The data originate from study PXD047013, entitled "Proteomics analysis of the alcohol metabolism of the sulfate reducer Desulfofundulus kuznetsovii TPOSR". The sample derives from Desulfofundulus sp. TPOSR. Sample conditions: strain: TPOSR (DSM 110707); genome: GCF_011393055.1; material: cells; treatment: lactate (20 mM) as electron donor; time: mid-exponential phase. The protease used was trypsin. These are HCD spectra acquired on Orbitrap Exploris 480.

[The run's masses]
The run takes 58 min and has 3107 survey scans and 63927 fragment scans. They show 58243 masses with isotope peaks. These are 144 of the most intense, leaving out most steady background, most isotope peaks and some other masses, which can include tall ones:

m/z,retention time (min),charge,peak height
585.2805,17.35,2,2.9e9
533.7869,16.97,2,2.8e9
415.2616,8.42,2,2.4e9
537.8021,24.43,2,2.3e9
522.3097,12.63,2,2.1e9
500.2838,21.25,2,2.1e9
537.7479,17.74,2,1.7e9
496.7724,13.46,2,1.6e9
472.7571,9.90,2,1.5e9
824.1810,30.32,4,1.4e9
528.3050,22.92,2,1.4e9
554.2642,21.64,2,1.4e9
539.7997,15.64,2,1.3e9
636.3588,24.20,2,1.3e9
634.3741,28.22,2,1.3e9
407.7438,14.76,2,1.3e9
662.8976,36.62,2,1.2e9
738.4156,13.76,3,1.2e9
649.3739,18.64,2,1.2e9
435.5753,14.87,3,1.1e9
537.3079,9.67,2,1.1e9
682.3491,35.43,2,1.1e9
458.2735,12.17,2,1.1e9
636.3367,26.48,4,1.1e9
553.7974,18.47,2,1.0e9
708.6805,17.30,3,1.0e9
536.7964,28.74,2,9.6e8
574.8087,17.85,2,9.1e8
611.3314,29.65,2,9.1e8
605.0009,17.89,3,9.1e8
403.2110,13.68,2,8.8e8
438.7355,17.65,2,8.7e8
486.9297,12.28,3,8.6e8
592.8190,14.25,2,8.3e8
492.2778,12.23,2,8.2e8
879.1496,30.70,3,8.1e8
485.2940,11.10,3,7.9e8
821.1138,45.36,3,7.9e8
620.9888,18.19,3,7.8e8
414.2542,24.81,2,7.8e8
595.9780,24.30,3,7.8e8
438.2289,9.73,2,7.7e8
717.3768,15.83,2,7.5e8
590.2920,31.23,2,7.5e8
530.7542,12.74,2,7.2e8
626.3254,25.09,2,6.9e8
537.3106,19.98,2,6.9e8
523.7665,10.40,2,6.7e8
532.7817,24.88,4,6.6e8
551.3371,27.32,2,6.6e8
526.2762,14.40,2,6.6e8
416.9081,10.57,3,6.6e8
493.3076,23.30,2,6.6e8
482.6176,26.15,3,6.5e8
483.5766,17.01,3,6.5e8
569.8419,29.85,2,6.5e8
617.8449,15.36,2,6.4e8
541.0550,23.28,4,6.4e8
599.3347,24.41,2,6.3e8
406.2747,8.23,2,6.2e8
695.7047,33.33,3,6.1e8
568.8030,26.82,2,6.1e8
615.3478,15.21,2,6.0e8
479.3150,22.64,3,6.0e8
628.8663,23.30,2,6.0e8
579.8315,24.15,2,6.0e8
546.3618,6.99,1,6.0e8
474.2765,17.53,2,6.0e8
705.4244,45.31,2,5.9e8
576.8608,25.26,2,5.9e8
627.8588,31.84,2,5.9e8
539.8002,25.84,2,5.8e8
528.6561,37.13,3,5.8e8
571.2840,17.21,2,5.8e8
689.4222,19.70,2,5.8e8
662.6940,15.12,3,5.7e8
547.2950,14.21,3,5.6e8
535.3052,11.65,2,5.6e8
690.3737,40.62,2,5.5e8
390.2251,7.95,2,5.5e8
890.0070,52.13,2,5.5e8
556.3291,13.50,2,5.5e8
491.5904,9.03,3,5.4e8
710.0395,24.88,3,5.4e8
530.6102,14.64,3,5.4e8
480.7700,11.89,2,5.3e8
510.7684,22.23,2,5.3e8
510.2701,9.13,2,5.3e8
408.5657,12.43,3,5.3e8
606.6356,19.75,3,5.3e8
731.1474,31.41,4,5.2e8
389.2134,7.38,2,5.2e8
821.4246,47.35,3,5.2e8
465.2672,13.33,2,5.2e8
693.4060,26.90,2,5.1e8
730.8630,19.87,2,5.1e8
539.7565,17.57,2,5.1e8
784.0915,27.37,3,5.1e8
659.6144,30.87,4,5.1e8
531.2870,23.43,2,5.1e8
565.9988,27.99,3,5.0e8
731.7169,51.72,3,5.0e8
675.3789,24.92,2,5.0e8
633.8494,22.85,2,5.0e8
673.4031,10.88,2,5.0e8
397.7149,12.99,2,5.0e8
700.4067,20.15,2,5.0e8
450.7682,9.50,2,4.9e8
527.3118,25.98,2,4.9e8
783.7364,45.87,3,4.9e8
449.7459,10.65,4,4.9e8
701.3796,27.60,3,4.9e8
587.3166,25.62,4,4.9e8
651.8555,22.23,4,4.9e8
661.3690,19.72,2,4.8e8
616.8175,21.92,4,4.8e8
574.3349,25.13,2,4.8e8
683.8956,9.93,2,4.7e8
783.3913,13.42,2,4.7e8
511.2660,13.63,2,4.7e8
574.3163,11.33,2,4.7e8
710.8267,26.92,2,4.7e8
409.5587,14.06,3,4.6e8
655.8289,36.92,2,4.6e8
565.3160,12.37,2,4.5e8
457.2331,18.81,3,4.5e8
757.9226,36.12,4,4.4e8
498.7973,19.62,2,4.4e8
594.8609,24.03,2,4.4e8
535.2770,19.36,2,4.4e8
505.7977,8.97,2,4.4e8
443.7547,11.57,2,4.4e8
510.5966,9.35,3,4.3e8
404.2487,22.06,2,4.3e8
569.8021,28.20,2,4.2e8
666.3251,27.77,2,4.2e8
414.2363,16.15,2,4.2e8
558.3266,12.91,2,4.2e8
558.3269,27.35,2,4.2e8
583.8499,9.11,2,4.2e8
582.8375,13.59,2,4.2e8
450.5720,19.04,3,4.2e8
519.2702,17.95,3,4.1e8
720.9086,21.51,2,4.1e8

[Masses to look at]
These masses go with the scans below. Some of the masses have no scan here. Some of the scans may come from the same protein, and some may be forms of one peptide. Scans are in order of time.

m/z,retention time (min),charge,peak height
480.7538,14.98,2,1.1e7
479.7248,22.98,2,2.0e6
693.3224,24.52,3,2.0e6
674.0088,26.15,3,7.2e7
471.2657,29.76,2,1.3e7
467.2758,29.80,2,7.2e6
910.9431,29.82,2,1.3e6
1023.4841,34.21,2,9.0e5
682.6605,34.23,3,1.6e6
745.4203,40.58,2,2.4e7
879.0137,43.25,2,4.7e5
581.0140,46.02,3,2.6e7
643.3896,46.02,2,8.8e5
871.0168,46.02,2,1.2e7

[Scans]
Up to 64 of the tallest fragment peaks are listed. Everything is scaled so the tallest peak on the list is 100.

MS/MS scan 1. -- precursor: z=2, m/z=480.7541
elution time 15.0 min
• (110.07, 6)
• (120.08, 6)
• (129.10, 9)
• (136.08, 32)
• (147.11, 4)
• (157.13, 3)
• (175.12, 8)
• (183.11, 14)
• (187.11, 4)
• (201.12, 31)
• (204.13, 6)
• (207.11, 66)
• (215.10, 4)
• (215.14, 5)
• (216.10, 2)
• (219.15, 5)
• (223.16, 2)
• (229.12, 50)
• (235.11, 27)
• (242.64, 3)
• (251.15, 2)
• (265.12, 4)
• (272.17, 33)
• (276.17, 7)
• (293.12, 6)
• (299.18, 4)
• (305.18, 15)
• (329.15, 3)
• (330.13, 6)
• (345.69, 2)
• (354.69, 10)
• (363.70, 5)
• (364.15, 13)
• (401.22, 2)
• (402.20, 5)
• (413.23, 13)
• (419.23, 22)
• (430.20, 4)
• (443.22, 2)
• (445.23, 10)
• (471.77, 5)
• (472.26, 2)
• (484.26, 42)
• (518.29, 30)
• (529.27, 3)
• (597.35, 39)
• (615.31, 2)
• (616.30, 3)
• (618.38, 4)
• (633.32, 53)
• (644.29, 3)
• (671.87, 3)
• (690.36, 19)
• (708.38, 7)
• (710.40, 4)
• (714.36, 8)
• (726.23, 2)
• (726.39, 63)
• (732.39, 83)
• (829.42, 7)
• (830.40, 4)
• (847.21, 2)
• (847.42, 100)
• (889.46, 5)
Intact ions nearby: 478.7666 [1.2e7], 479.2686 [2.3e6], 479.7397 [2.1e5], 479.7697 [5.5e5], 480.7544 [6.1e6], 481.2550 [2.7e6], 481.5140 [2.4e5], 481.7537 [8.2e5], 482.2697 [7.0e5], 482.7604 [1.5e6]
Hits: {"IDVDVNTGK": "firm, 99%"}
Assigned peaks:
• (110.07, 6) <?>
• (120.08, 6) <?>
• (129.10, 9) <y1-18>
• (136.08, 32) <?>
• (147.11, 4) <y1>
• (157.13, 3) <?>
• (175.12, 8) <?>
• (183.11, 14) <?>
• (187.11, 4) <y2-17>
• (201.12, 31) <a2>
• (204.13, 6) <y2>
• (207.11, 66) <?>
• (215.10, 4) <int DV>
• (215.14, 5) <?>
• (216.10, 2) <int NT>
• (219.15, 5) <?>
• (223.16, 2) <?>
• (229.12, 50) <b2>
• (235.11, 27) <?>
• (242.64, 3) <?>
• (251.15, 2) <?>
• (265.12, 4) <?>
• (272.17, 33) <?>
• (276.17, 7) <?>
• (293.12, 6) <?>
• (299.18, 4) <?>
• (305.18, 15) <y3>
• (329.15, 3) <int DVN>
• (330.13, 6) <int DVD>
• (345.69, 2) <?>
• (354.69, 10) <?>
• (363.70, 5) <?>
• (364.15, 13) <?>
• (401.22, 2) <y4-18>
• (402.20, 5) <y4-17>
• (413.23, 13) <?>
• (419.23, 22) <y4>
• (430.20, 4) <?>
• (443.22, 2) <b4>
• (445.23, 10) <?>
• (471.77, 5) <?>
• (472.26, 2) <?>
• (484.26, 42) <?>
• (518.29, 30) <y5>
• (529.27, 3) <?>
• (597.35, 39) <?>
• (615.31, 2) <y6-18>
• (616.30, 3) <y6-17>
• (618.38, 4) <?>
• (633.32, 53) <y6>
• (644.29, 3) <?>
• (671.87, 3) <?>
• (690.36, 19) <?>
• (708.38, 7) <?>
• (710.40, 4) <?>
• (714.36, 8) <?>
• (726.23, 2) <?>
• (726.39, 63) <?>
• (732.39, 83) <y7>
• (829.42, 7) <y8-18>
• (830.40, 4) <?>
• (847.21, 2) <?>
• (847.42, 100) <y8>
• (889.46, 5) <?>

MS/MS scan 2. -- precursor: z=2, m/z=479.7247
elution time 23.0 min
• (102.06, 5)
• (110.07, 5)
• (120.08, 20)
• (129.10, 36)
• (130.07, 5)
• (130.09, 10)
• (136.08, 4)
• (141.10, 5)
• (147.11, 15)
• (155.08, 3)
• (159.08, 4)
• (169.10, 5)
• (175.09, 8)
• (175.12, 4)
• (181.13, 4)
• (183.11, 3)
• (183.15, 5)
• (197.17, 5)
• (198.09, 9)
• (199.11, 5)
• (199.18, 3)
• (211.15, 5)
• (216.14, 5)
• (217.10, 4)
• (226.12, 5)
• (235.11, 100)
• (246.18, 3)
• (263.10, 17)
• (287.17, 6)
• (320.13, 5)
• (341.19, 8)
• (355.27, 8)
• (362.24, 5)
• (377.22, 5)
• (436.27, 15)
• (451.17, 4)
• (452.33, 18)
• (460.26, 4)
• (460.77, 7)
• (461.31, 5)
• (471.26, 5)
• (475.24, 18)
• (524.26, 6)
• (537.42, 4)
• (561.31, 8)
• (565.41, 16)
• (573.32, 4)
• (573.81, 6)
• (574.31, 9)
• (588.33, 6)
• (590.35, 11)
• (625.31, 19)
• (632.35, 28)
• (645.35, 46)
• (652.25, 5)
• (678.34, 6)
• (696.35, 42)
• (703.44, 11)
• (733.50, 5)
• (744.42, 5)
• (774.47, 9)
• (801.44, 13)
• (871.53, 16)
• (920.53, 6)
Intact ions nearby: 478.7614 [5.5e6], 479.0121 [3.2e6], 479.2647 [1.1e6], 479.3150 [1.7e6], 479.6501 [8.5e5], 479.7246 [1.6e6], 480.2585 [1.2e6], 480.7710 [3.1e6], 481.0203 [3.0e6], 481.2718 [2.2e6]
Hits: {"DFATM[Oxidation]MVK": "good, 90%", "DFATMM[Oxidation]VK": "speculative, 5%"}
Assigned peaks, assuming the first:
• (102.06, 5) <?>
• (110.07, 5) <?>
• (120.08, 20) <imm. F>
• (129.10, 36) <y1-18>
• (130.07, 5) <?>
• (130.09, 10) <y1-17>
• (136.08, 4) <?>
• (141.10, 5) <?>
• (147.11, 15) <y1>
• (155.08, 3) <?>
• (159.08, 4) <?>
• (169.10, 5) <?>
• (175.09, 8) <?>
• (175.12, 4) <?>
• (181.13, 4) <?>
• (183.11, 3) <?>
• (183.15, 5) <?>
• (197.17, 5) <?>
• (198.09, 9) <?>
• (199.11, 5) <?>
• (199.18, 3) <?>
• (211.15, 5) <?>
• (216.14, 5) <?>
• (217.10, 4) <?>
• (226.12, 5) <?>
• (235.11, 100) <a2>
• (246.18, 3) <y2>
• (263.10, 17) <b2>
• (287.17, 6) <?>
• (320.13, 5) <int ATM[Oxidation]>
• (341.19, 8) <?>
• (355.27, 8) <?>
• (362.24, 5) <?>
• (377.22, 5) <y3>
• (436.27, 15) <?>
• (451.17, 4) <int ATM[Oxidation]M>
• (452.33, 18) <?>
• (460.26, 4) <y4-64>
• (460.77, 7) <?>
• (461.31, 5) <?>
• (471.26, 5) <?>
• (475.24, 18) <?>
• (524.26, 6) <y4>
• (537.42, 4) <?>
• (561.31, 8) <y5-64>
• (565.41, 16) <?>
• (573.32, 4) <?>
• (573.81, 6) <?>
• (574.31, 9) <?>
• (588.33, 6) <?>
• (590.35, 11) <?>
• (625.31, 19) <y5>
• (632.35, 28) <y6-64>
• (645.35, 46) <?>
• (652.25, 5) <?>
• (678.34, 6) <y6-18>
• (696.35, 42) <y6>
• (703.44, 11) <?>
• (733.50, 5) <?>
• (744.42, 5) <?>
• (774.47, 9) <?>
• (801.44, 13) <?>
• (871.53, 16) <?>
• (920.53, 6) <?>
Apparently also in the isolation window: KILPIPAIEVSKK, charge 3, m/z 479.31; its peaks: b3 355.27, y3 362.24, y4 461.31, b5 565.41, y5 590.35, y6 703.44, b7 733.50, y7 774.47, y8 871.53

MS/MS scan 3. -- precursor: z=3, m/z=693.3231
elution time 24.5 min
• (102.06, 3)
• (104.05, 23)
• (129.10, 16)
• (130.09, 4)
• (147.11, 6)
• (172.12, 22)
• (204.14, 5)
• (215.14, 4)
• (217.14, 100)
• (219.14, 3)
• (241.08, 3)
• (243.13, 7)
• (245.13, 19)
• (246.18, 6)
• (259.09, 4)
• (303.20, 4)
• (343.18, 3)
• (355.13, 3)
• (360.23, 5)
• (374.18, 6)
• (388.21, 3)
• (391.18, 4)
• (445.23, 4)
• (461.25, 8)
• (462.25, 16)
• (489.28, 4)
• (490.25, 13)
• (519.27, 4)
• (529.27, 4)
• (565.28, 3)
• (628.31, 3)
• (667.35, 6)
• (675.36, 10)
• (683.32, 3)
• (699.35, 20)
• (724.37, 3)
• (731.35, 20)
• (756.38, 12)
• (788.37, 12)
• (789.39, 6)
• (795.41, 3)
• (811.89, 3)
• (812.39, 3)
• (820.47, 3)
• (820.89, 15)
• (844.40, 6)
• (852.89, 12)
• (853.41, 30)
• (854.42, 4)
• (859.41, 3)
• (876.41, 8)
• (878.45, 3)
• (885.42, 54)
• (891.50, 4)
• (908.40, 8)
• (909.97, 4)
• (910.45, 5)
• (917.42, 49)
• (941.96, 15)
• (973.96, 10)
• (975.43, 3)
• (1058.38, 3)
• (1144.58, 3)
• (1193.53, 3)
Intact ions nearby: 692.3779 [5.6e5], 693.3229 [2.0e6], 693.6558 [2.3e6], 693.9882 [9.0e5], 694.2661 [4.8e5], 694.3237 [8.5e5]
Hits: {"MIEENPAYRDFATM[Oxidation]M[Oxidation]VK": "firm, 99%"}
Assigned peaks:
• (102.06, 3) <imm. E>
• (104.05, 23) <imm. M>
• (129.10, 16) <y1-18>
• (130.09, 4) <y1-17>
• (147.11, 6) <y1>
• (172.12, 22) <?>
• (204.14, 5) <?>
• (215.14, 4) <int IE-28>
• (217.14, 100) <a2>
• (219.14, 3) <?>
• (241.08, 3) <int EE-18>
• (243.13, 7) <int IE>
• (245.13, 19) <b2>
• (246.18, 6) <y2>
• (259.09, 4) <int EE>
• (303.20, 4) <?>
• (343.18, 3) <?>
• (355.13, 3) <?>
• (360.23, 5) <?>
• (374.18, 6) <b3>
• (388.21, 3) <?>
• (391.18, 4) <?>
• (445.23, 4) <?>
• (461.25, 8) <?>
• (462.25, 16) <?>
• (489.28, 4) <?>
• (490.25, 13) <?>
• (519.27, 4) <?>
• (529.27, 4) <?>
• (565.28, 3) <?>
• (628.31, 3) <?>
• (667.35, 6) <?>
• (675.36, 10) <?>
• (683.32, 3) <?>
• (699.35, 20) <y12-64^2>
• (724.37, 3) <?>
• (731.35, 20) <y12^2>
• (756.38, 12) <?>
• (788.37, 12) <y13^2>
• (789.39, 6) <?>
• (795.41, 3) <y7-64>
• (811.89, 3) <?>
• (812.39, 3) <?>
• (820.47, 3) <?>
• (820.89, 15) <y14-64^2>
• (844.40, 6) <?>
• (852.89, 12) <y14^2>
• (853.41, 30) <?>
• (854.42, 4) <?>
• (859.41, 3) <y7>
• (876.41, 8) <?>
• (878.45, 3) <?>
• (885.42, 54) <y15-64^2>
• (891.50, 4) <?>
• (908.40, 8) <y15-18^2>
• (909.97, 4) <?>
• (910.45, 5) <?>
• (917.42, 49) <y15^2>
• (941.96, 15) <y16-64^2>
• (973.96, 10) <y16^2>
• (975.43, 3) <?>
• (1058.38, 3) <?>
• (1144.58, 3) <?>
• (1193.53, 3) <?>

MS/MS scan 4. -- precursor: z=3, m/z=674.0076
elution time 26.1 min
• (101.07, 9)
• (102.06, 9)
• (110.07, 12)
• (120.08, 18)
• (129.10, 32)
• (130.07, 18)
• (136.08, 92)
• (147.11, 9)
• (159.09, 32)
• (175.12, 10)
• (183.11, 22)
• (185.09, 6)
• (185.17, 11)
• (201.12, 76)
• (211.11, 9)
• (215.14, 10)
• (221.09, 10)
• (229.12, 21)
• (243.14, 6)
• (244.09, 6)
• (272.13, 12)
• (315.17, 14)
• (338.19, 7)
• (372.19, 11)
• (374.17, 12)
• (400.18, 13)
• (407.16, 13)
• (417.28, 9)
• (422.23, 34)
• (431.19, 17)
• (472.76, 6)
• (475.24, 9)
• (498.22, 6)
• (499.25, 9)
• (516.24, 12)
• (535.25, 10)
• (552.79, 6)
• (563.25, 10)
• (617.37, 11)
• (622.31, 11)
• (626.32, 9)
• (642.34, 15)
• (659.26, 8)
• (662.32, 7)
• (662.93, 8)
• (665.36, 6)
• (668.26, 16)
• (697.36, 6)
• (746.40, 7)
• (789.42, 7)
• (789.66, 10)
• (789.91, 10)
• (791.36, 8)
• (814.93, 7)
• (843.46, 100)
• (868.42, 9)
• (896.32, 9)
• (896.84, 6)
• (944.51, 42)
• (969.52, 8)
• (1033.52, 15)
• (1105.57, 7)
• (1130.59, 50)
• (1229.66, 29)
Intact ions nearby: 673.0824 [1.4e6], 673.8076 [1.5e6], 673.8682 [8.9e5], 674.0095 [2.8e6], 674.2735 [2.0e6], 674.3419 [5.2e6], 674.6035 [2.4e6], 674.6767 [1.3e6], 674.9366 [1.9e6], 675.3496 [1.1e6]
Hits: {"EVYGADGVVWTPEAEAKAK": "firm, 99%"}
Assigned peaks:
• (101.07, 9) <?>
• (102.06, 9) <a1>
• (110.07, 12) <?>
• (120.08, 18) <?>
• (129.10, 32) <y1-18>
• (130.07, 18) <?>
• (136.08, 92) <imm. Y>
• (147.11, 9) <y1>
• (159.09, 32) <imm. W>
• (175.12, 10) <?>
• (183.11, 22) <?>
• (185.09, 6) <?>
• (185.17, 11) <?>
• (201.12, 76) <a2>
• (211.11, 9) <b2-18>
• (215.14, 10) <?>
• (221.09, 10) <int YG>
• (229.12, 21) <b2>
• (243.14, 6) <?>
• (244.09, 6) <int GAD>
• (272.13, 12) <int DGV>
• (315.17, 14) <?>
• (338.19, 7) <?>
• (372.19, 11) <?>
• (374.17, 12) <b3-18>
• (400.18, 13) <?>
• (407.16, 13) <int YGAD>
• (417.28, 9) <y4>
• (422.23, 34) <y8^2>
• (431.19, 17) <b4-18>
• (472.76, 6) <y9^2>
• (475.24, 9) <?>
• (498.22, 6) <int PEAEA>
• (499.25, 9) <?>
• (516.24, 12) <?>
• (535.25, 10) <?>
• (552.79, 6) <?>
• (563.25, 10) <?>
• (617.37, 11) <?>
• (622.31, 11) <?>
• (626.32, 9) <int PEAEAK>
• (642.34, 15) <?>
• (659.26, 8) <?>
• (662.32, 7) <?>
• (662.93, 8) <?>
• (665.36, 6) <?>
• (668.26, 16) <?>
• (697.36, 6) <?>
• (746.40, 7) <y7>
• (789.42, 7) <?>
• (789.66, 10) <?>
• (789.91, 10) <?>
• (791.36, 8) <b8>
• (814.93, 7) <y16^2>
• (843.46, 100) <y8>
• (868.42, 9) <?>
• (896.32, 9) <?>
• (896.84, 6) <?>
• (944.51, 42) <y9>
• (969.52, 8) <?>
• (1033.52, 15) <?>
• (1105.57, 7) <?>
• (1130.59, 50) <y10>
• (1229.66, 29) <y11>

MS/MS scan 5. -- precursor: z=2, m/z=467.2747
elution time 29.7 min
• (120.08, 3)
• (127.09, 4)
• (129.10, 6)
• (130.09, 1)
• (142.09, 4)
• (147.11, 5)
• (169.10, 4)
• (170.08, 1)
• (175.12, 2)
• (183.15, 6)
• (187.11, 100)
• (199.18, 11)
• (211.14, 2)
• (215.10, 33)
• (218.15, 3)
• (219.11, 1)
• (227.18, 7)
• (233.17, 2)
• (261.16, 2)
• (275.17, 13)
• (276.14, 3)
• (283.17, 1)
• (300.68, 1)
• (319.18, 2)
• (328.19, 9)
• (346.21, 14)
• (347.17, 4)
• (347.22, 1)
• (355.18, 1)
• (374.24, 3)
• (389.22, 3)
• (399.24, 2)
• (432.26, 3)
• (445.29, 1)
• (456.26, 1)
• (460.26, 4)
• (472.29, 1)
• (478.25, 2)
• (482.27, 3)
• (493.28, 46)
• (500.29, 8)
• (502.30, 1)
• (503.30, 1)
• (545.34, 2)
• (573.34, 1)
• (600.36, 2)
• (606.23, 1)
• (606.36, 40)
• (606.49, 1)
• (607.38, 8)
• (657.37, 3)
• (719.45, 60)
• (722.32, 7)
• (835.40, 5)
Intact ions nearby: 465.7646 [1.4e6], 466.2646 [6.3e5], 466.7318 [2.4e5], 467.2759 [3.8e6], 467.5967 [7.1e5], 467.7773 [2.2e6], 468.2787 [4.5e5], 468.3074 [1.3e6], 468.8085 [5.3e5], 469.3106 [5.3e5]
Hits: {"DVLIFAGAK": "firm, 99%"}
Assigned peaks:
• (120.08, 3) <imm. F>
• (127.09, 4) <?>
• (129.10, 6) <y1-18>
• (130.09, 1) <y1-17>
• (142.09, 4) <?>
• (147.11, 5) <y1>
• (169.10, 4) <?>
• (170.08, 1) <?>
• (175.12, 2) <?>
• (183.15, 6) <?>
• (187.11, 100) <a2>
• (199.18, 11) <int LI-28>
• (211.14, 2) <?>
• (215.10, 33) <b2>
• (218.15, 3) <y2>
• (219.11, 1) <int FA>
• (227.18, 7) <int LI>
• (233.17, 2) <int IF-28>
• (261.16, 2) <int IF>
• (275.17, 13) <y3>
• (276.14, 3) <int FAG>
• (283.17, 1) <?>
• (300.68, 1) <?>
• (319.18, 2) <?>
• (328.19, 9) <b3>
• (346.21, 14) <y4>
• (347.17, 4) <?>
• (347.22, 1) <?>
• (355.18, 1) <?>
• (374.24, 3) <int LIF>
• (389.22, 3) <int IFAG>
• (399.24, 2) <?>
• (432.26, 3) <?>
• (445.29, 1) <int LIFA>
• (456.26, 1) <?>
• (460.26, 4) <?>
• (472.29, 1) <?>
• (478.25, 2) <?>
• (482.27, 3) <?>
• (493.28, 46) <y5>
• (500.29, 8) <?>
• (502.30, 1) <?>
• (503.30, 1) <?>
• (545.34, 2) <?>
• (573.34, 1) <?>
• (600.36, 2) <?>
• (606.23, 1) <?>
• (606.36, 40) <y6>
• (606.49, 1) <?>
• (607.38, 8) <?>
• (657.37, 3) <?>
• (719.45, 60) <y7>
• (722.32, 7) <?>
• (835.40, 5) <?>
Apparently also in the isolation window: RLETPFGPAWVK, charge 3, m/z 467.60; its peaks: b3 399.24, y3 432.26, b4 500.29, y4 503.30, y5 600.36, y6 657.37

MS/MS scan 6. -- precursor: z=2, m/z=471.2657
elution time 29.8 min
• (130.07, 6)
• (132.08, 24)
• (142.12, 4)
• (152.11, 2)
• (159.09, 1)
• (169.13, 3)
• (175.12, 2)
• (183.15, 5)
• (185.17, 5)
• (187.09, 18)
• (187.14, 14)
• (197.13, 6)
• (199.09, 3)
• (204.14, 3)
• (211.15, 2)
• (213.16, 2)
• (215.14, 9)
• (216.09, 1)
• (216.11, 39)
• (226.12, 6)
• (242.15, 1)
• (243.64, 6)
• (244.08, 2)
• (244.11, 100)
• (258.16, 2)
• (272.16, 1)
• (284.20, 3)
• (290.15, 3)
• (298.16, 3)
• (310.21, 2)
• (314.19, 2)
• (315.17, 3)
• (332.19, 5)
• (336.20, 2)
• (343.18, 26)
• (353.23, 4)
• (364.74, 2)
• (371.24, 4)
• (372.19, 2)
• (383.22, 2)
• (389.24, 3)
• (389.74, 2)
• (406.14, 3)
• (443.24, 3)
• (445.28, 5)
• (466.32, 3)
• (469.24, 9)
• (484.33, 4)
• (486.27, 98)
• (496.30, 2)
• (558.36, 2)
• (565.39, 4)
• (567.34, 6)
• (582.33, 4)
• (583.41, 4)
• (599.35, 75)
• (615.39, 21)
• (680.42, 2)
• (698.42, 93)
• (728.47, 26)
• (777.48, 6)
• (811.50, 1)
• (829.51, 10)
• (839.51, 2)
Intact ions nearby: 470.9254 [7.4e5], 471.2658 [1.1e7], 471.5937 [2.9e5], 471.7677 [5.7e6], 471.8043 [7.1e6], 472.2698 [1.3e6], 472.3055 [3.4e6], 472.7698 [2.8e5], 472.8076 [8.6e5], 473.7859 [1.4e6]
Hits: {"GWVLPVRD": "good, 95%"}
Assigned peaks:
• (130.07, 6) <?>
• (132.08, 24) <?>
• (142.12, 4) <?>
• (152.11, 2) <?>
• (159.09, 1) <imm. W>
• (169.13, 3) <int PV-28>
• (175.12, 2) <?>
• (183.15, 5) <int LP-28>
• (185.17, 5) <int VL-28>
• (187.09, 18) <?>
• (187.14, 14) <?>
• (197.13, 6) <int PV>
• (199.09, 3) <?>
• (204.14, 3) <?>
• (211.15, 2) <int LP>
• (213.16, 2) <int VL>
• (215.14, 9) <?>
• (216.09, 1) <?>
• (216.11, 39) <a2>
• (226.12, 6) <?>
• (242.15, 1) <?>
• (243.64, 6) <y4^2>
• (244.08, 2) <?>
• (244.11, 100) <b2>
• (258.16, 2) <?>
• (272.16, 1) <?>
• (284.20, 3) <?>
• (290.15, 3) <y2>
• (298.16, 3) <?>
• (310.21, 2) <int VLP>
• (314.19, 2) <?>
• (315.17, 3) <?>
• (332.19, 5) <?>
• (336.20, 2) <?>
• (343.18, 26) <b3>
• (353.23, 4) <int PVR>
• (364.74, 2) <?>
• (371.24, 4) <?>
• (372.19, 2) <y3-17>
• (383.22, 2) <?>
• (389.24, 3) <?>
• (389.74, 2) <?>
• (406.14, 3) <?>
• (443.24, 3) <?>
• (445.28, 5) <?>
• (466.32, 3) <int LPVR>
• (469.24, 9) <y4-17>
• (484.33, 4) <?>
• (486.27, 98) <y4>
• (496.30, 2) <?>
• (558.36, 2) <?>
• (565.39, 4) <?>
• (567.34, 6) <?>
• (582.33, 4) <y5-17>
• (583.41, 4) <?>
• (599.35, 75) <y5>
• (615.39, 21) <?>
• (680.42, 2) <y6-18>
• (698.42, 93) <y6>
• (728.47, 26) <?>
• (777.48, 6) <?>
• (811.50, 1) <?>
• (829.51, 10) <?>
• (839.51, 2) <?>

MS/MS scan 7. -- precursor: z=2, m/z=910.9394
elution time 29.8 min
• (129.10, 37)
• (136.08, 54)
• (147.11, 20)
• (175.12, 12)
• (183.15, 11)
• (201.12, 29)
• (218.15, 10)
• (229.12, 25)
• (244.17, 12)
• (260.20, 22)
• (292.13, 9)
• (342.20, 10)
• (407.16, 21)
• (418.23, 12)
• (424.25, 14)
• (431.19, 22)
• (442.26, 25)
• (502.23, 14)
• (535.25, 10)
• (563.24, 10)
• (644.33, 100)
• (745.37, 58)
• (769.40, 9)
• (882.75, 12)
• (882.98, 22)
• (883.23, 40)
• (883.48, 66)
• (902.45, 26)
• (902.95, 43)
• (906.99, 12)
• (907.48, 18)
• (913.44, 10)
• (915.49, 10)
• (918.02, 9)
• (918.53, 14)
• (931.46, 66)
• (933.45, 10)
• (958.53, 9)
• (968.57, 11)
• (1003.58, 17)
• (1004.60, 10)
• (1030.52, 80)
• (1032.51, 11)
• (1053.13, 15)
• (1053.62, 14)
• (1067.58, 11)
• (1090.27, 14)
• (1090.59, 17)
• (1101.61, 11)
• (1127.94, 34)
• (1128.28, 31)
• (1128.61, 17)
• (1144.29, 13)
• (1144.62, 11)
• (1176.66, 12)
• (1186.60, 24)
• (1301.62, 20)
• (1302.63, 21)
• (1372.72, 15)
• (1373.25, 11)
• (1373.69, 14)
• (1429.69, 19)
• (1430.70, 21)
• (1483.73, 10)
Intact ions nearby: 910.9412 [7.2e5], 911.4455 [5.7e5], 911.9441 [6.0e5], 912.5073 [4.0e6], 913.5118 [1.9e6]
Relative to scan 4, the neutral mass is about 199.14 Da lighter. The peaks in common include scan 4's b2 and y1. Moved by the same mass: scan 4's y4 to 218.15 (y2 here), y8 to 644.33 (y6 here), y9 to 745.37 (y7 here), y10 to 931.46 (y8 here), y11 to 1030.52 (y9 here).
Hits: {"EVYGADGVVWTPEAEAK": "firm, 99%"}
Assigned peaks:
• (129.10, 37) <y1-18>
• (136.08, 54) <imm. Y>
• (147.11, 20) <y1>
• (175.12, 12) <?>
• (183.15, 11) <?>
• (201.12, 29) <a2>
• (218.15, 10) <y2>
• (229.12, 25) <b2>
• (244.17, 12) <?>
• (260.20, 22) <?>
• (292.13, 9) <int YGA>
• (342.20, 10) <?>
• (407.16, 21) <int YGAD>
• (418.23, 12) <y4>
• (424.25, 14) <?>
• (431.19, 22) <b4-18>
• (442.26, 25) <?>
• (502.23, 14) <b5-18>
• (535.25, 10) <?>
• (563.24, 10) <?>
• (644.33, 100) <y6>
• (745.37, 58) <y7>
• (769.40, 9) <?>
• (882.75, 12) <?>
• (882.98, 22) <?>
• (883.23, 40) <?>
• (883.48, 66) <?>
• (902.45, 26) <?>
• (902.95, 43) <?>
• (906.99, 12) <?>
• (907.48, 18) <?>
• (913.44, 10) <y8-18>
• (915.49, 10) <?>
• (918.02, 9) <?>
• (918.53, 14) <?>
• (931.46, 66) <y8>
• (933.45, 10) <?>
• (958.53, 9) <?>
• (968.57, 11) <?>
• (1003.58, 17) <?>
• (1004.60, 10) <?>
• (1030.52, 80) <y9>
• (1032.51, 11) <?>
• (1053.13, 15) <?>
• (1053.62, 14) <?>
• (1067.58, 11) <?>
• (1090.27, 14) <?>
• (1090.59, 17) <?>
• (1101.61, 11) <?>
• (1127.94, 34) <?>
• (1128.28, 31) <?>
• (1128.61, 17) <?>
• (1144.29, 13) <?>
• (1144.62, 11) <?>
• (1176.66, 12) <?>
• (1186.60, 24) <?>
• (1301.62, 20) <?>
• (1302.63, 21) <?>
• (1372.72, 15) <?>
• (1373.25, 11) <?>
• (1373.69, 14) <?>
• (1429.69, 19) <y14>
• (1430.70, 21) <y14 M+1>
• (1483.73, 10) <?>

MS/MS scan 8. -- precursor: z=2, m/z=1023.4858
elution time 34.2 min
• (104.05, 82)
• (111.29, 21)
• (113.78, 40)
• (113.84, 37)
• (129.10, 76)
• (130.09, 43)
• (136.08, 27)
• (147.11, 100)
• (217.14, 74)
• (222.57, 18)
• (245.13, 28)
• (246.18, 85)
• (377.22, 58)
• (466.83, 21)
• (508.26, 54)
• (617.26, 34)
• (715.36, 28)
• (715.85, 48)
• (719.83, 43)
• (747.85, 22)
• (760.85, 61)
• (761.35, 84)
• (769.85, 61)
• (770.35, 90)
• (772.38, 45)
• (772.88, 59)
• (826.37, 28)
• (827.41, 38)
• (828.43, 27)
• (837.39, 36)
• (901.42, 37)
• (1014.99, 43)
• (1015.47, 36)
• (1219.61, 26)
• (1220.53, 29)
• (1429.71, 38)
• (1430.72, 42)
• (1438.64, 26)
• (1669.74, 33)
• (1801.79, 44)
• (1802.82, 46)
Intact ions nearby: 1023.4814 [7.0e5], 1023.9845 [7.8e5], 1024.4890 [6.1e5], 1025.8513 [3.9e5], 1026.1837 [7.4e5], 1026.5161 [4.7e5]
Relative to scan 3, this peptide measures about 31.99 Da lighter. Shared peaks include that scan's b2, y1 and y2. Shifted by that mass, divided by the ion's charge: that scan's y7 to 827.41, y12^2 to 715.36, y13^2 to 772.38, y15^2 to 901.42.
Hits: {"MIEENPAYRDFATMMVK": "firm, 99%"}
Assigned peaks:
• (104.05, 82) <imm. M>
• (111.29, 21) <?>
• (113.78, 40) <?>
• (113.84, 37) <?>
• (129.10, 76) <y1-18>
• (130.09, 43) <y1-17>
• (136.08, 27) <imm. Y>
• (147.11, 100) <y1>
• (217.14, 74) <a2>
• (222.57, 18) <?>
• (245.13, 28) <b2>
• (246.18, 85) <y2>
• (377.22, 58) <y3>
• (466.83, 21) <?>
• (508.26, 54) <y4>
• (617.26, 34) <b5>
• (715.36, 28) <y12^2>
• (715.85, 48) <y12^2 M+1>
• (719.83, 43) <?>
• (747.85, 22) <?>
• (760.85, 61) <b13-18^2>
• (761.35, 84) <b13-17^2>
• (769.85, 61) <b13^2>
• (770.35, 90) <b13^2 M+1>
• (772.38, 45) <y13^2>
• (772.88, 59) <y13^2 M+1>
• (826.37, 28) <b14-18^2>
• (827.41, 38) <y7>
• (828.43, 27) <?>
• (837.39, 36) <?>
• (901.42, 37) <y15^2>
• (1014.99, 43) <?>
• (1015.47, 36) <?>
• (1219.61, 26) <?>
• (1220.53, 29) <?>
• (1429.71, 38) <y12>
• (1430.72, 42) <y12 M+1>
• (1438.64, 26) <?>
• (1669.74, 33) <b14>
• (1801.79, 44) <?>
• (1802.82, 46) <?>

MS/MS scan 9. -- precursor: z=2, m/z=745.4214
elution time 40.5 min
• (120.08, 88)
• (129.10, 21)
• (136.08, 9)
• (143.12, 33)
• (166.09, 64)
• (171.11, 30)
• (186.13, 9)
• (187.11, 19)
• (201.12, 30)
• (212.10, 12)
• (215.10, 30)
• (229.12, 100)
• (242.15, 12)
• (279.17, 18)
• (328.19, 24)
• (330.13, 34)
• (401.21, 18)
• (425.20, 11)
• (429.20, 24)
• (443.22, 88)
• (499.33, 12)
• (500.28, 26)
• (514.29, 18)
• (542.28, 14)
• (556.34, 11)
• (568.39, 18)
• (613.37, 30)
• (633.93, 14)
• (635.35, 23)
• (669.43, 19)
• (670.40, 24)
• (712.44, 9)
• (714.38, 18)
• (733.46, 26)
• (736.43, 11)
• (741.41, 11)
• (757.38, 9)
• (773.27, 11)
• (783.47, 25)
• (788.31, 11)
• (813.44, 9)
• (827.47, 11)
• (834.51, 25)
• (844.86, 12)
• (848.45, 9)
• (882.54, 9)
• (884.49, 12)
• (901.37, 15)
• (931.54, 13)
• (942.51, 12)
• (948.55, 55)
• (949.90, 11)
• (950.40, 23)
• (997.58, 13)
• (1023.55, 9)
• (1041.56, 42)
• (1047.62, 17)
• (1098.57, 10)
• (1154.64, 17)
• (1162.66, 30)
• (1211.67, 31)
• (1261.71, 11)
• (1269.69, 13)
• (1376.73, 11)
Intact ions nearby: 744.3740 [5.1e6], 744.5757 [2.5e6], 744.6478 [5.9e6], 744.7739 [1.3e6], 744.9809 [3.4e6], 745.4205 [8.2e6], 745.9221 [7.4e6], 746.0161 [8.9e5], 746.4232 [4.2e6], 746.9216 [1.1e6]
Compared with scan 1, this peptide measures about 529.33 Da heavier. Shared peaks include scan 1's b2 and b4. Shifted by that mass: scan 1's y2 to 733.46 (y7 here), y3 to 834.51 (y8 here), y4 to 948.55 (y9 here), y5 to 1047.62 (y10 here), y6 to 1162.66 (y11 here).
Hits: {"IDVDVNTGKVIGLF": "firm, 99%"}
Assigned peaks:
• (120.08, 88) <imm. F>
• (129.10, 21) <?>
• (136.08, 9) <?>
• (143.12, 33) <int IG-28>
• (166.09, 64) <y1>
• (171.11, 30) <int IG>
• (186.13, 9) <int GK>
• (187.11, 19) <int DV-28>
• (201.12, 30) <a2>
• (212.10, 12) <?>
• (215.10, 30) <int DV>
• (229.12, 100) <b2>
• (242.15, 12) <?>
• (279.17, 18) <y2>
• (328.19, 24) <b3>
• (330.13, 34) <int DVD>
• (401.21, 18) <int NTGK>
• (425.20, 11) <b4-18>
• (429.20, 24) <int DVDV>
• (443.22, 88) <b4>
• (499.33, 12) <?>
• (500.28, 26) <?>
• (514.29, 18) <a5>
• (542.28, 14) <b5>
• (556.34, 11) <?>
• (568.39, 18) <?>
• (613.37, 30) <?>
• (633.93, 14) <?>
• (635.35, 23) <?>
• (669.43, 19) <?>
• (670.40, 24) <?>
• (712.44, 9) <?>
• (714.38, 18) <?>
• (733.46, 26) <y7>
• (736.43, 11) <?>
• (741.41, 11) <?>
• (757.38, 9) <b7>
• (773.27, 11) <?>
• (783.47, 25) <?>
• (788.31, 11) <?>
• (813.44, 9) <?>
• (827.47, 11) <?>
• (834.51, 25) <y8>
• (844.86, 12) <?>
• (848.45, 9) <?>
• (882.54, 9) <?>
• (884.49, 12) <?>
• (901.37, 15) <?>
• (931.54, 13) <y9-17>
• (942.51, 12) <?>
• (948.55, 55) <y9>
• (949.90, 11) <?>
• (950.40, 23) <?>
• (997.58, 13) <?>
• (1023.55, 9) <b10-18>
• (1041.56, 42) <b10>
• (1047.62, 17) <y10>
• (1098.57, 10) <?>
• (1154.64, 17) <b11>
• (1162.66, 30) <y11>
• (1211.67, 31) <b12>
• (1261.71, 11) <y12>
• (1269.69, 13) <?>
• (1376.73, 11) <?>

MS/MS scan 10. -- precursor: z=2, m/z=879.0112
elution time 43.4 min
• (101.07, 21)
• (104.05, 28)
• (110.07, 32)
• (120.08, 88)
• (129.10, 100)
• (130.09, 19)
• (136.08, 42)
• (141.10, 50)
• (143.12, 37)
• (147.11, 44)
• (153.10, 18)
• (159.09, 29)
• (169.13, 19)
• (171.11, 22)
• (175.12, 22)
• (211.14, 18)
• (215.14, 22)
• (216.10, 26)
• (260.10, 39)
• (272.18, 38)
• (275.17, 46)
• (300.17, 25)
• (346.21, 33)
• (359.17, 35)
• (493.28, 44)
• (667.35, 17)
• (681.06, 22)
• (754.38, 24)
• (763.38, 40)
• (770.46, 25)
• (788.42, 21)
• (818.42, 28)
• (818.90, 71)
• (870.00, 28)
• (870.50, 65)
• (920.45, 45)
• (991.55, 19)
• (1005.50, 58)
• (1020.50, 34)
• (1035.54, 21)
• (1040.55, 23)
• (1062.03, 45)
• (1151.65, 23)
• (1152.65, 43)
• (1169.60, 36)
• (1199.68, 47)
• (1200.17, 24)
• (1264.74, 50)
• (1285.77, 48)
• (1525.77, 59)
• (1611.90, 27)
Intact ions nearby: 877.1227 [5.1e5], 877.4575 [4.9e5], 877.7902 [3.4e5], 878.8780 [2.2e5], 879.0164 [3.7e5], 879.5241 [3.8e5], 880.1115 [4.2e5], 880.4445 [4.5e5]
Compared with scan 5, this peptide measures about 823.47 Da heavier. Shared peaks include scan 5's y1, y3, y4 and y5. Moved by the same mass: that scan's b3 to 1151.65 (b10 here).
Hits: {"GW[Oxidation]VLPVRDVLIFAGAK": "fair, 75%"}
Assigned peaks:
• (101.07, 21) <?>
• (104.05, 28) <?>
• (110.07, 32) <?>
• (120.08, 88) <imm. F>
• (129.10, 100) <y1-18>
• (130.09, 19) <y1-17>
• (136.08, 42) <?>
• (141.10, 50) <?>
• (143.12, 37) <?>
• (147.11, 44) <y1>
• (153.10, 18) <?>
• (159.09, 29) <imm. W>
• (169.13, 19) <?>
• (171.11, 22) <?>
• (175.12, 22) <?>
• (211.14, 18) <?>
• (215.14, 22) <?>
• (216.10, 26) <?>
• (260.10, 39) <b2>
• (272.18, 38) <?>
• (275.17, 46) <y3>
• (300.17, 25) <?>
• (346.21, 33) <y4>
• (359.17, 35) <b3>
• (493.28, 44) <y5>
• (667.35, 17) <?>
• (681.06, 22) <?>
• (754.38, 24) <?>
• (763.38, 40) <?>
• (770.46, 25) <?>
• (788.42, 21) <?>
• (818.42, 28) <?>
• (818.90, 71) <?>
• (870.00, 28) <precursor-18^2>
• (870.50, 65) <precursor-17^2>
• (920.45, 45) <?>
• (991.55, 19) <?>
• (1005.50, 58) <?>
• (1020.50, 34) <?>
• (1035.54, 21) <?>
• (1040.55, 23) <?>
• (1062.03, 45) <?>
• (1151.65, 23) <b10>
• (1152.65, 43) <?>
• (1169.60, 36) <?>
• (1199.68, 47) <?>
• (1200.17, 24) <?>
• (1264.74, 50) <b11>
• (1285.77, 48) <y12>
• (1525.77, 59) <?>
• (1611.90, 27) <?>

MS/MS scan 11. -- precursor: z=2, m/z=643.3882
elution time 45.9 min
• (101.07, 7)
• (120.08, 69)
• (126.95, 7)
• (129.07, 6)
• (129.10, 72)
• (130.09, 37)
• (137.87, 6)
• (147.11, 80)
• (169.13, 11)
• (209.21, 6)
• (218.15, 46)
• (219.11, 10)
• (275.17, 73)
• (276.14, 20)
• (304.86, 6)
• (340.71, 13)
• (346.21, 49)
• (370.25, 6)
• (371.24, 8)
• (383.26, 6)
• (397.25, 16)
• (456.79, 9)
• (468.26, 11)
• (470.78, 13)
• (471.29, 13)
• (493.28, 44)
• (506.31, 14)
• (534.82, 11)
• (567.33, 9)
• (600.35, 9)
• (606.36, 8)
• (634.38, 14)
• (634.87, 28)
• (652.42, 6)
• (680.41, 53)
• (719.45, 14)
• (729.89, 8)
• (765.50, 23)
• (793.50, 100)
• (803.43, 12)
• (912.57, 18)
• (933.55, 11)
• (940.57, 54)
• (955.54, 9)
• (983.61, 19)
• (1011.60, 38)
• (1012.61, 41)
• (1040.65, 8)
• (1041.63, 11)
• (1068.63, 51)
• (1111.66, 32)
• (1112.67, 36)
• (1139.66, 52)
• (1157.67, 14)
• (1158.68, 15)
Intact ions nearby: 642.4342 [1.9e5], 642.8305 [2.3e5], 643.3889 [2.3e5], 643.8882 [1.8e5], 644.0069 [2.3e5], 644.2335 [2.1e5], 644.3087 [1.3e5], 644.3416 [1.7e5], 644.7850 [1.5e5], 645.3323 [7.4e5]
Compared with scan 5, the neutral mass is about 352.23 Da heavier. Shared peaks include that scan's y1, y2, y3, y4, y5, y6 and y7. Shifted by that mass: scan 5's b2 to 567.33 (b5 here), b3 to 680.41 (b6 here).
Hits: {"PVRDVLIFAGAK": "firm, 99%"}
Assigned peaks:
• (101.07, 7) <int AG-28>
• (120.08, 69) <imm. F>
• (126.95, 7) <?>
• (129.07, 6) <int AG>
• (129.10, 72) <y1-18>
• (130.09, 37) <y1-17>
• (137.87, 6) <?>
• (147.11, 80) <y1>
• (169.13, 11) <a2>
• (209.21, 6) <?>
• (218.15, 46) <y2>
• (219.11, 10) <int FA>
• (275.17, 73) <y3>
• (276.14, 20) <int FAG>
• (304.86, 6) <?>
• (340.71, 13) <b6^2>
• (346.21, 49) <y4>
• (370.25, 6) <?>
• (371.24, 8) <?>
• (383.26, 6) <?>
• (397.25, 16) <b7^2>
• (456.79, 9) <?>
• (468.26, 11) <b4>
• (470.78, 13) <b8^2>
• (471.29, 13) <?>
• (493.28, 44) <y5>
• (506.31, 14) <b9^2>
• (534.82, 11) <b10^2>
• (567.33, 9) <b5>
• (600.35, 9) <?>
• (606.36, 8) <y6>
• (634.38, 14) <precursor-18^2>
• (634.87, 28) <precursor-17^2>
• (652.42, 6) <a6>
• (680.41, 53) <b6>
• (719.45, 14) <y7>
• (729.89, 8) <?>
• (765.50, 23) <a7>
• (793.50, 100) <b7>
• (803.43, 12) <?>
• (912.57, 18) <a8>
• (933.55, 11) <y9>
• (940.57, 54) <b8>
• (955.54, 9) <?>
• (983.61, 19) <a9>
• (1011.60, 38) <b9>
• (1012.61, 41) <b9 M+1>
• (1040.65, 8) <?>
• (1041.63, 11) <?>
• (1068.63, 51) <b10>
• (1111.66, 32) <a11>
• (1112.67, 36) <a11 M+1>
• (1139.66, 52) <b11>
• (1157.67, 14) <?>
• (1158.68, 15) <?>

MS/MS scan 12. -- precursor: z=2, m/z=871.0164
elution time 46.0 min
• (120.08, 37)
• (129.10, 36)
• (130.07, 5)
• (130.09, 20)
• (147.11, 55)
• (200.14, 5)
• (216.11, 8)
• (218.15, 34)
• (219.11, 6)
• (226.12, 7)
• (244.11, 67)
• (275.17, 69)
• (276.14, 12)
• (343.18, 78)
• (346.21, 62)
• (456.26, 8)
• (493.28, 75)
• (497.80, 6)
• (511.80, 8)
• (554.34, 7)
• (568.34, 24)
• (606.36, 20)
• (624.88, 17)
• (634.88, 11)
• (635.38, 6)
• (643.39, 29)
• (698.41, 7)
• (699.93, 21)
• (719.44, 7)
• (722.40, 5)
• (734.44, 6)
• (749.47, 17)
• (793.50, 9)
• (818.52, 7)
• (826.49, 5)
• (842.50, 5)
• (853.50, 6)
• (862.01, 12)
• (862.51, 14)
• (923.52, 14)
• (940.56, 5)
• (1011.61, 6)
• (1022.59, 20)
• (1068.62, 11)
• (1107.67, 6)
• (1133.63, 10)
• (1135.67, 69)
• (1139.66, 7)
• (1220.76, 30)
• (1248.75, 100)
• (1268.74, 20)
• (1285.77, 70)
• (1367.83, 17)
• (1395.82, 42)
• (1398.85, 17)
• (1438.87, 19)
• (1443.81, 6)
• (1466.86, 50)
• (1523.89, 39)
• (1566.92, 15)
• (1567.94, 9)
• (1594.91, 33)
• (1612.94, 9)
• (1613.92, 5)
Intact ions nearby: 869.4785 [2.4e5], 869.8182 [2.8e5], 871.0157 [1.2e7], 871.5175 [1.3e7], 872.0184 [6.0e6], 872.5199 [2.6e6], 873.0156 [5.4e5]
Compared with scan 11, the neutral mass is about 455.26 Da heavier. The two peak together, so the shorter may have broken off the longer in the ion source. Recurring here: that scan's y1, y2, y3, y4, y5, y6 and y7. Moved by the same mass, divided by the ion's charge: that scan's b4 to 923.52 (b8 here), b5 to 1022.59 (b9 here), b6 to 1135.67 (b10 here), b6^2 to 568.34 (b10^2 here), b7 to 1248.75 (b11 here).
Hits: {"GWVLPVRDVLIFAGAK": "firm, 99%"}
Assigned peaks:
• (120.08, 37) <imm. F>
• (129.10, 36) <y1-18>
• (130.07, 5) <?>
• (130.09, 20) <y1-17>
• (147.11, 55) <y1>
• (200.14, 5) <y2-18>
• (216.11, 8) <a2>
• (218.15, 34) <y2>
• (219.11, 6) <int FA>
• (226.12, 7) <?>
• (244.11, 67) <b2>
• (275.17, 69) <y3>
• (276.14, 12) <int FAG>
• (343.18, 78) <b3>
• (346.21, 62) <y4>
• (456.26, 8) <b4>
• (493.28, 75) <y5>
• (497.80, 6) <?>
• (511.80, 8) <b9^2>
• (554.34, 7) <?>
• (568.34, 24) <b10^2>
• (606.36, 20) <y6>
• (624.88, 17) <b11^2>
• (634.88, 11) <?>
• (635.38, 6) <?>
• (643.39, 29) <y12^2>
• (698.41, 7) <b12^2>
• (699.93, 21) <y13^2>
• (719.44, 7) <y7>
• (722.40, 5) <?>
• (734.44, 6) <?>
• (749.47, 17) <y14^2>
• (793.50, 9) <?>
• (818.52, 7) <y8>
• (826.49, 5) <?>
• (842.50, 5) <y15^2>
• (853.50, 6) <?>
• (862.01, 12) <precursor-18^2>
• (862.51, 14) <precursor-17^2>
• (923.52, 14) <b8>
• (940.56, 5) <?>
• (1011.61, 6) <?>
• (1022.59, 20) <b9>
• (1068.62, 11) <?>
• (1107.67, 6) <a10>
• (1133.63, 10) <?>
• (1135.67, 69) <b10>
• (1139.66, 7) <?>
• (1220.76, 30) <a11>
• (1248.75, 100) <b11>
• (1268.74, 20) <y12-17>
• (1285.77, 70) <y12>
• (1367.83, 17) <a12>
• (1395.82, 42) <b12>
• (1398.85, 17) <y13>
• (1438.87, 19) <a13>
• (1443.81, 6) <?>
• (1466.86, 50) <b13>
• (1523.89, 39) <b14>
• (1566.92, 15) <a15>
• (1567.94, 9) <?>
• (1594.91, 33) <b15>
• (1612.94, 9) <?>
• (1613.92, 5) <?>

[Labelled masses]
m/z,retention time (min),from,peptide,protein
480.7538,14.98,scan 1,IDVDVNTGK,fhs
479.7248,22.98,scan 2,DFATM[Oxidation]MVK (site uncertain),fhs
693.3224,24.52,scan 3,MIEENPAYRDFATM[Oxidation]M[Oxidation]VK,fhs
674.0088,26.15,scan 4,EVYGADGVVWTPEAEAKAK,fhs
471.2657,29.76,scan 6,GWVLPVRD,fhs
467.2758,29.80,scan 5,DVLIFAGAK,fhs
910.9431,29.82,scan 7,EVYGADGVVWTPEAEAK,fhs
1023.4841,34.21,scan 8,MIEENPAYRDFATMMVK,fhs
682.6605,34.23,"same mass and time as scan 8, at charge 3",MIEENPAYRDFATMMVK,fhs
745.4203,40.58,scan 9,IDVDVNTGKVIGLF,fhs
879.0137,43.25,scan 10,GW[Oxidation]VLPVRDVLIFAGAK (uncertain),"fhs, if the peptide is right"
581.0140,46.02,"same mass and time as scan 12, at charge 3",GWVLPVRDVLIFAGAK,fhs
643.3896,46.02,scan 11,PVRDVLIFAGAK,fhs
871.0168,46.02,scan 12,GWVLPVRDVLIFAGAK,fhs

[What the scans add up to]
- Scans 1, 2, 3, 4, 5, 6, 7, 8, 9, 11 and 12: 10 peptides of Formate--tetrahydrofolate ligase (fhs, A0A1M6DXT7, Desulfofundulus thermosubterraneus). These scans cover residues 482-517, 534-549 and 573-586 of its 586 residues. Scan 10 may belong here too.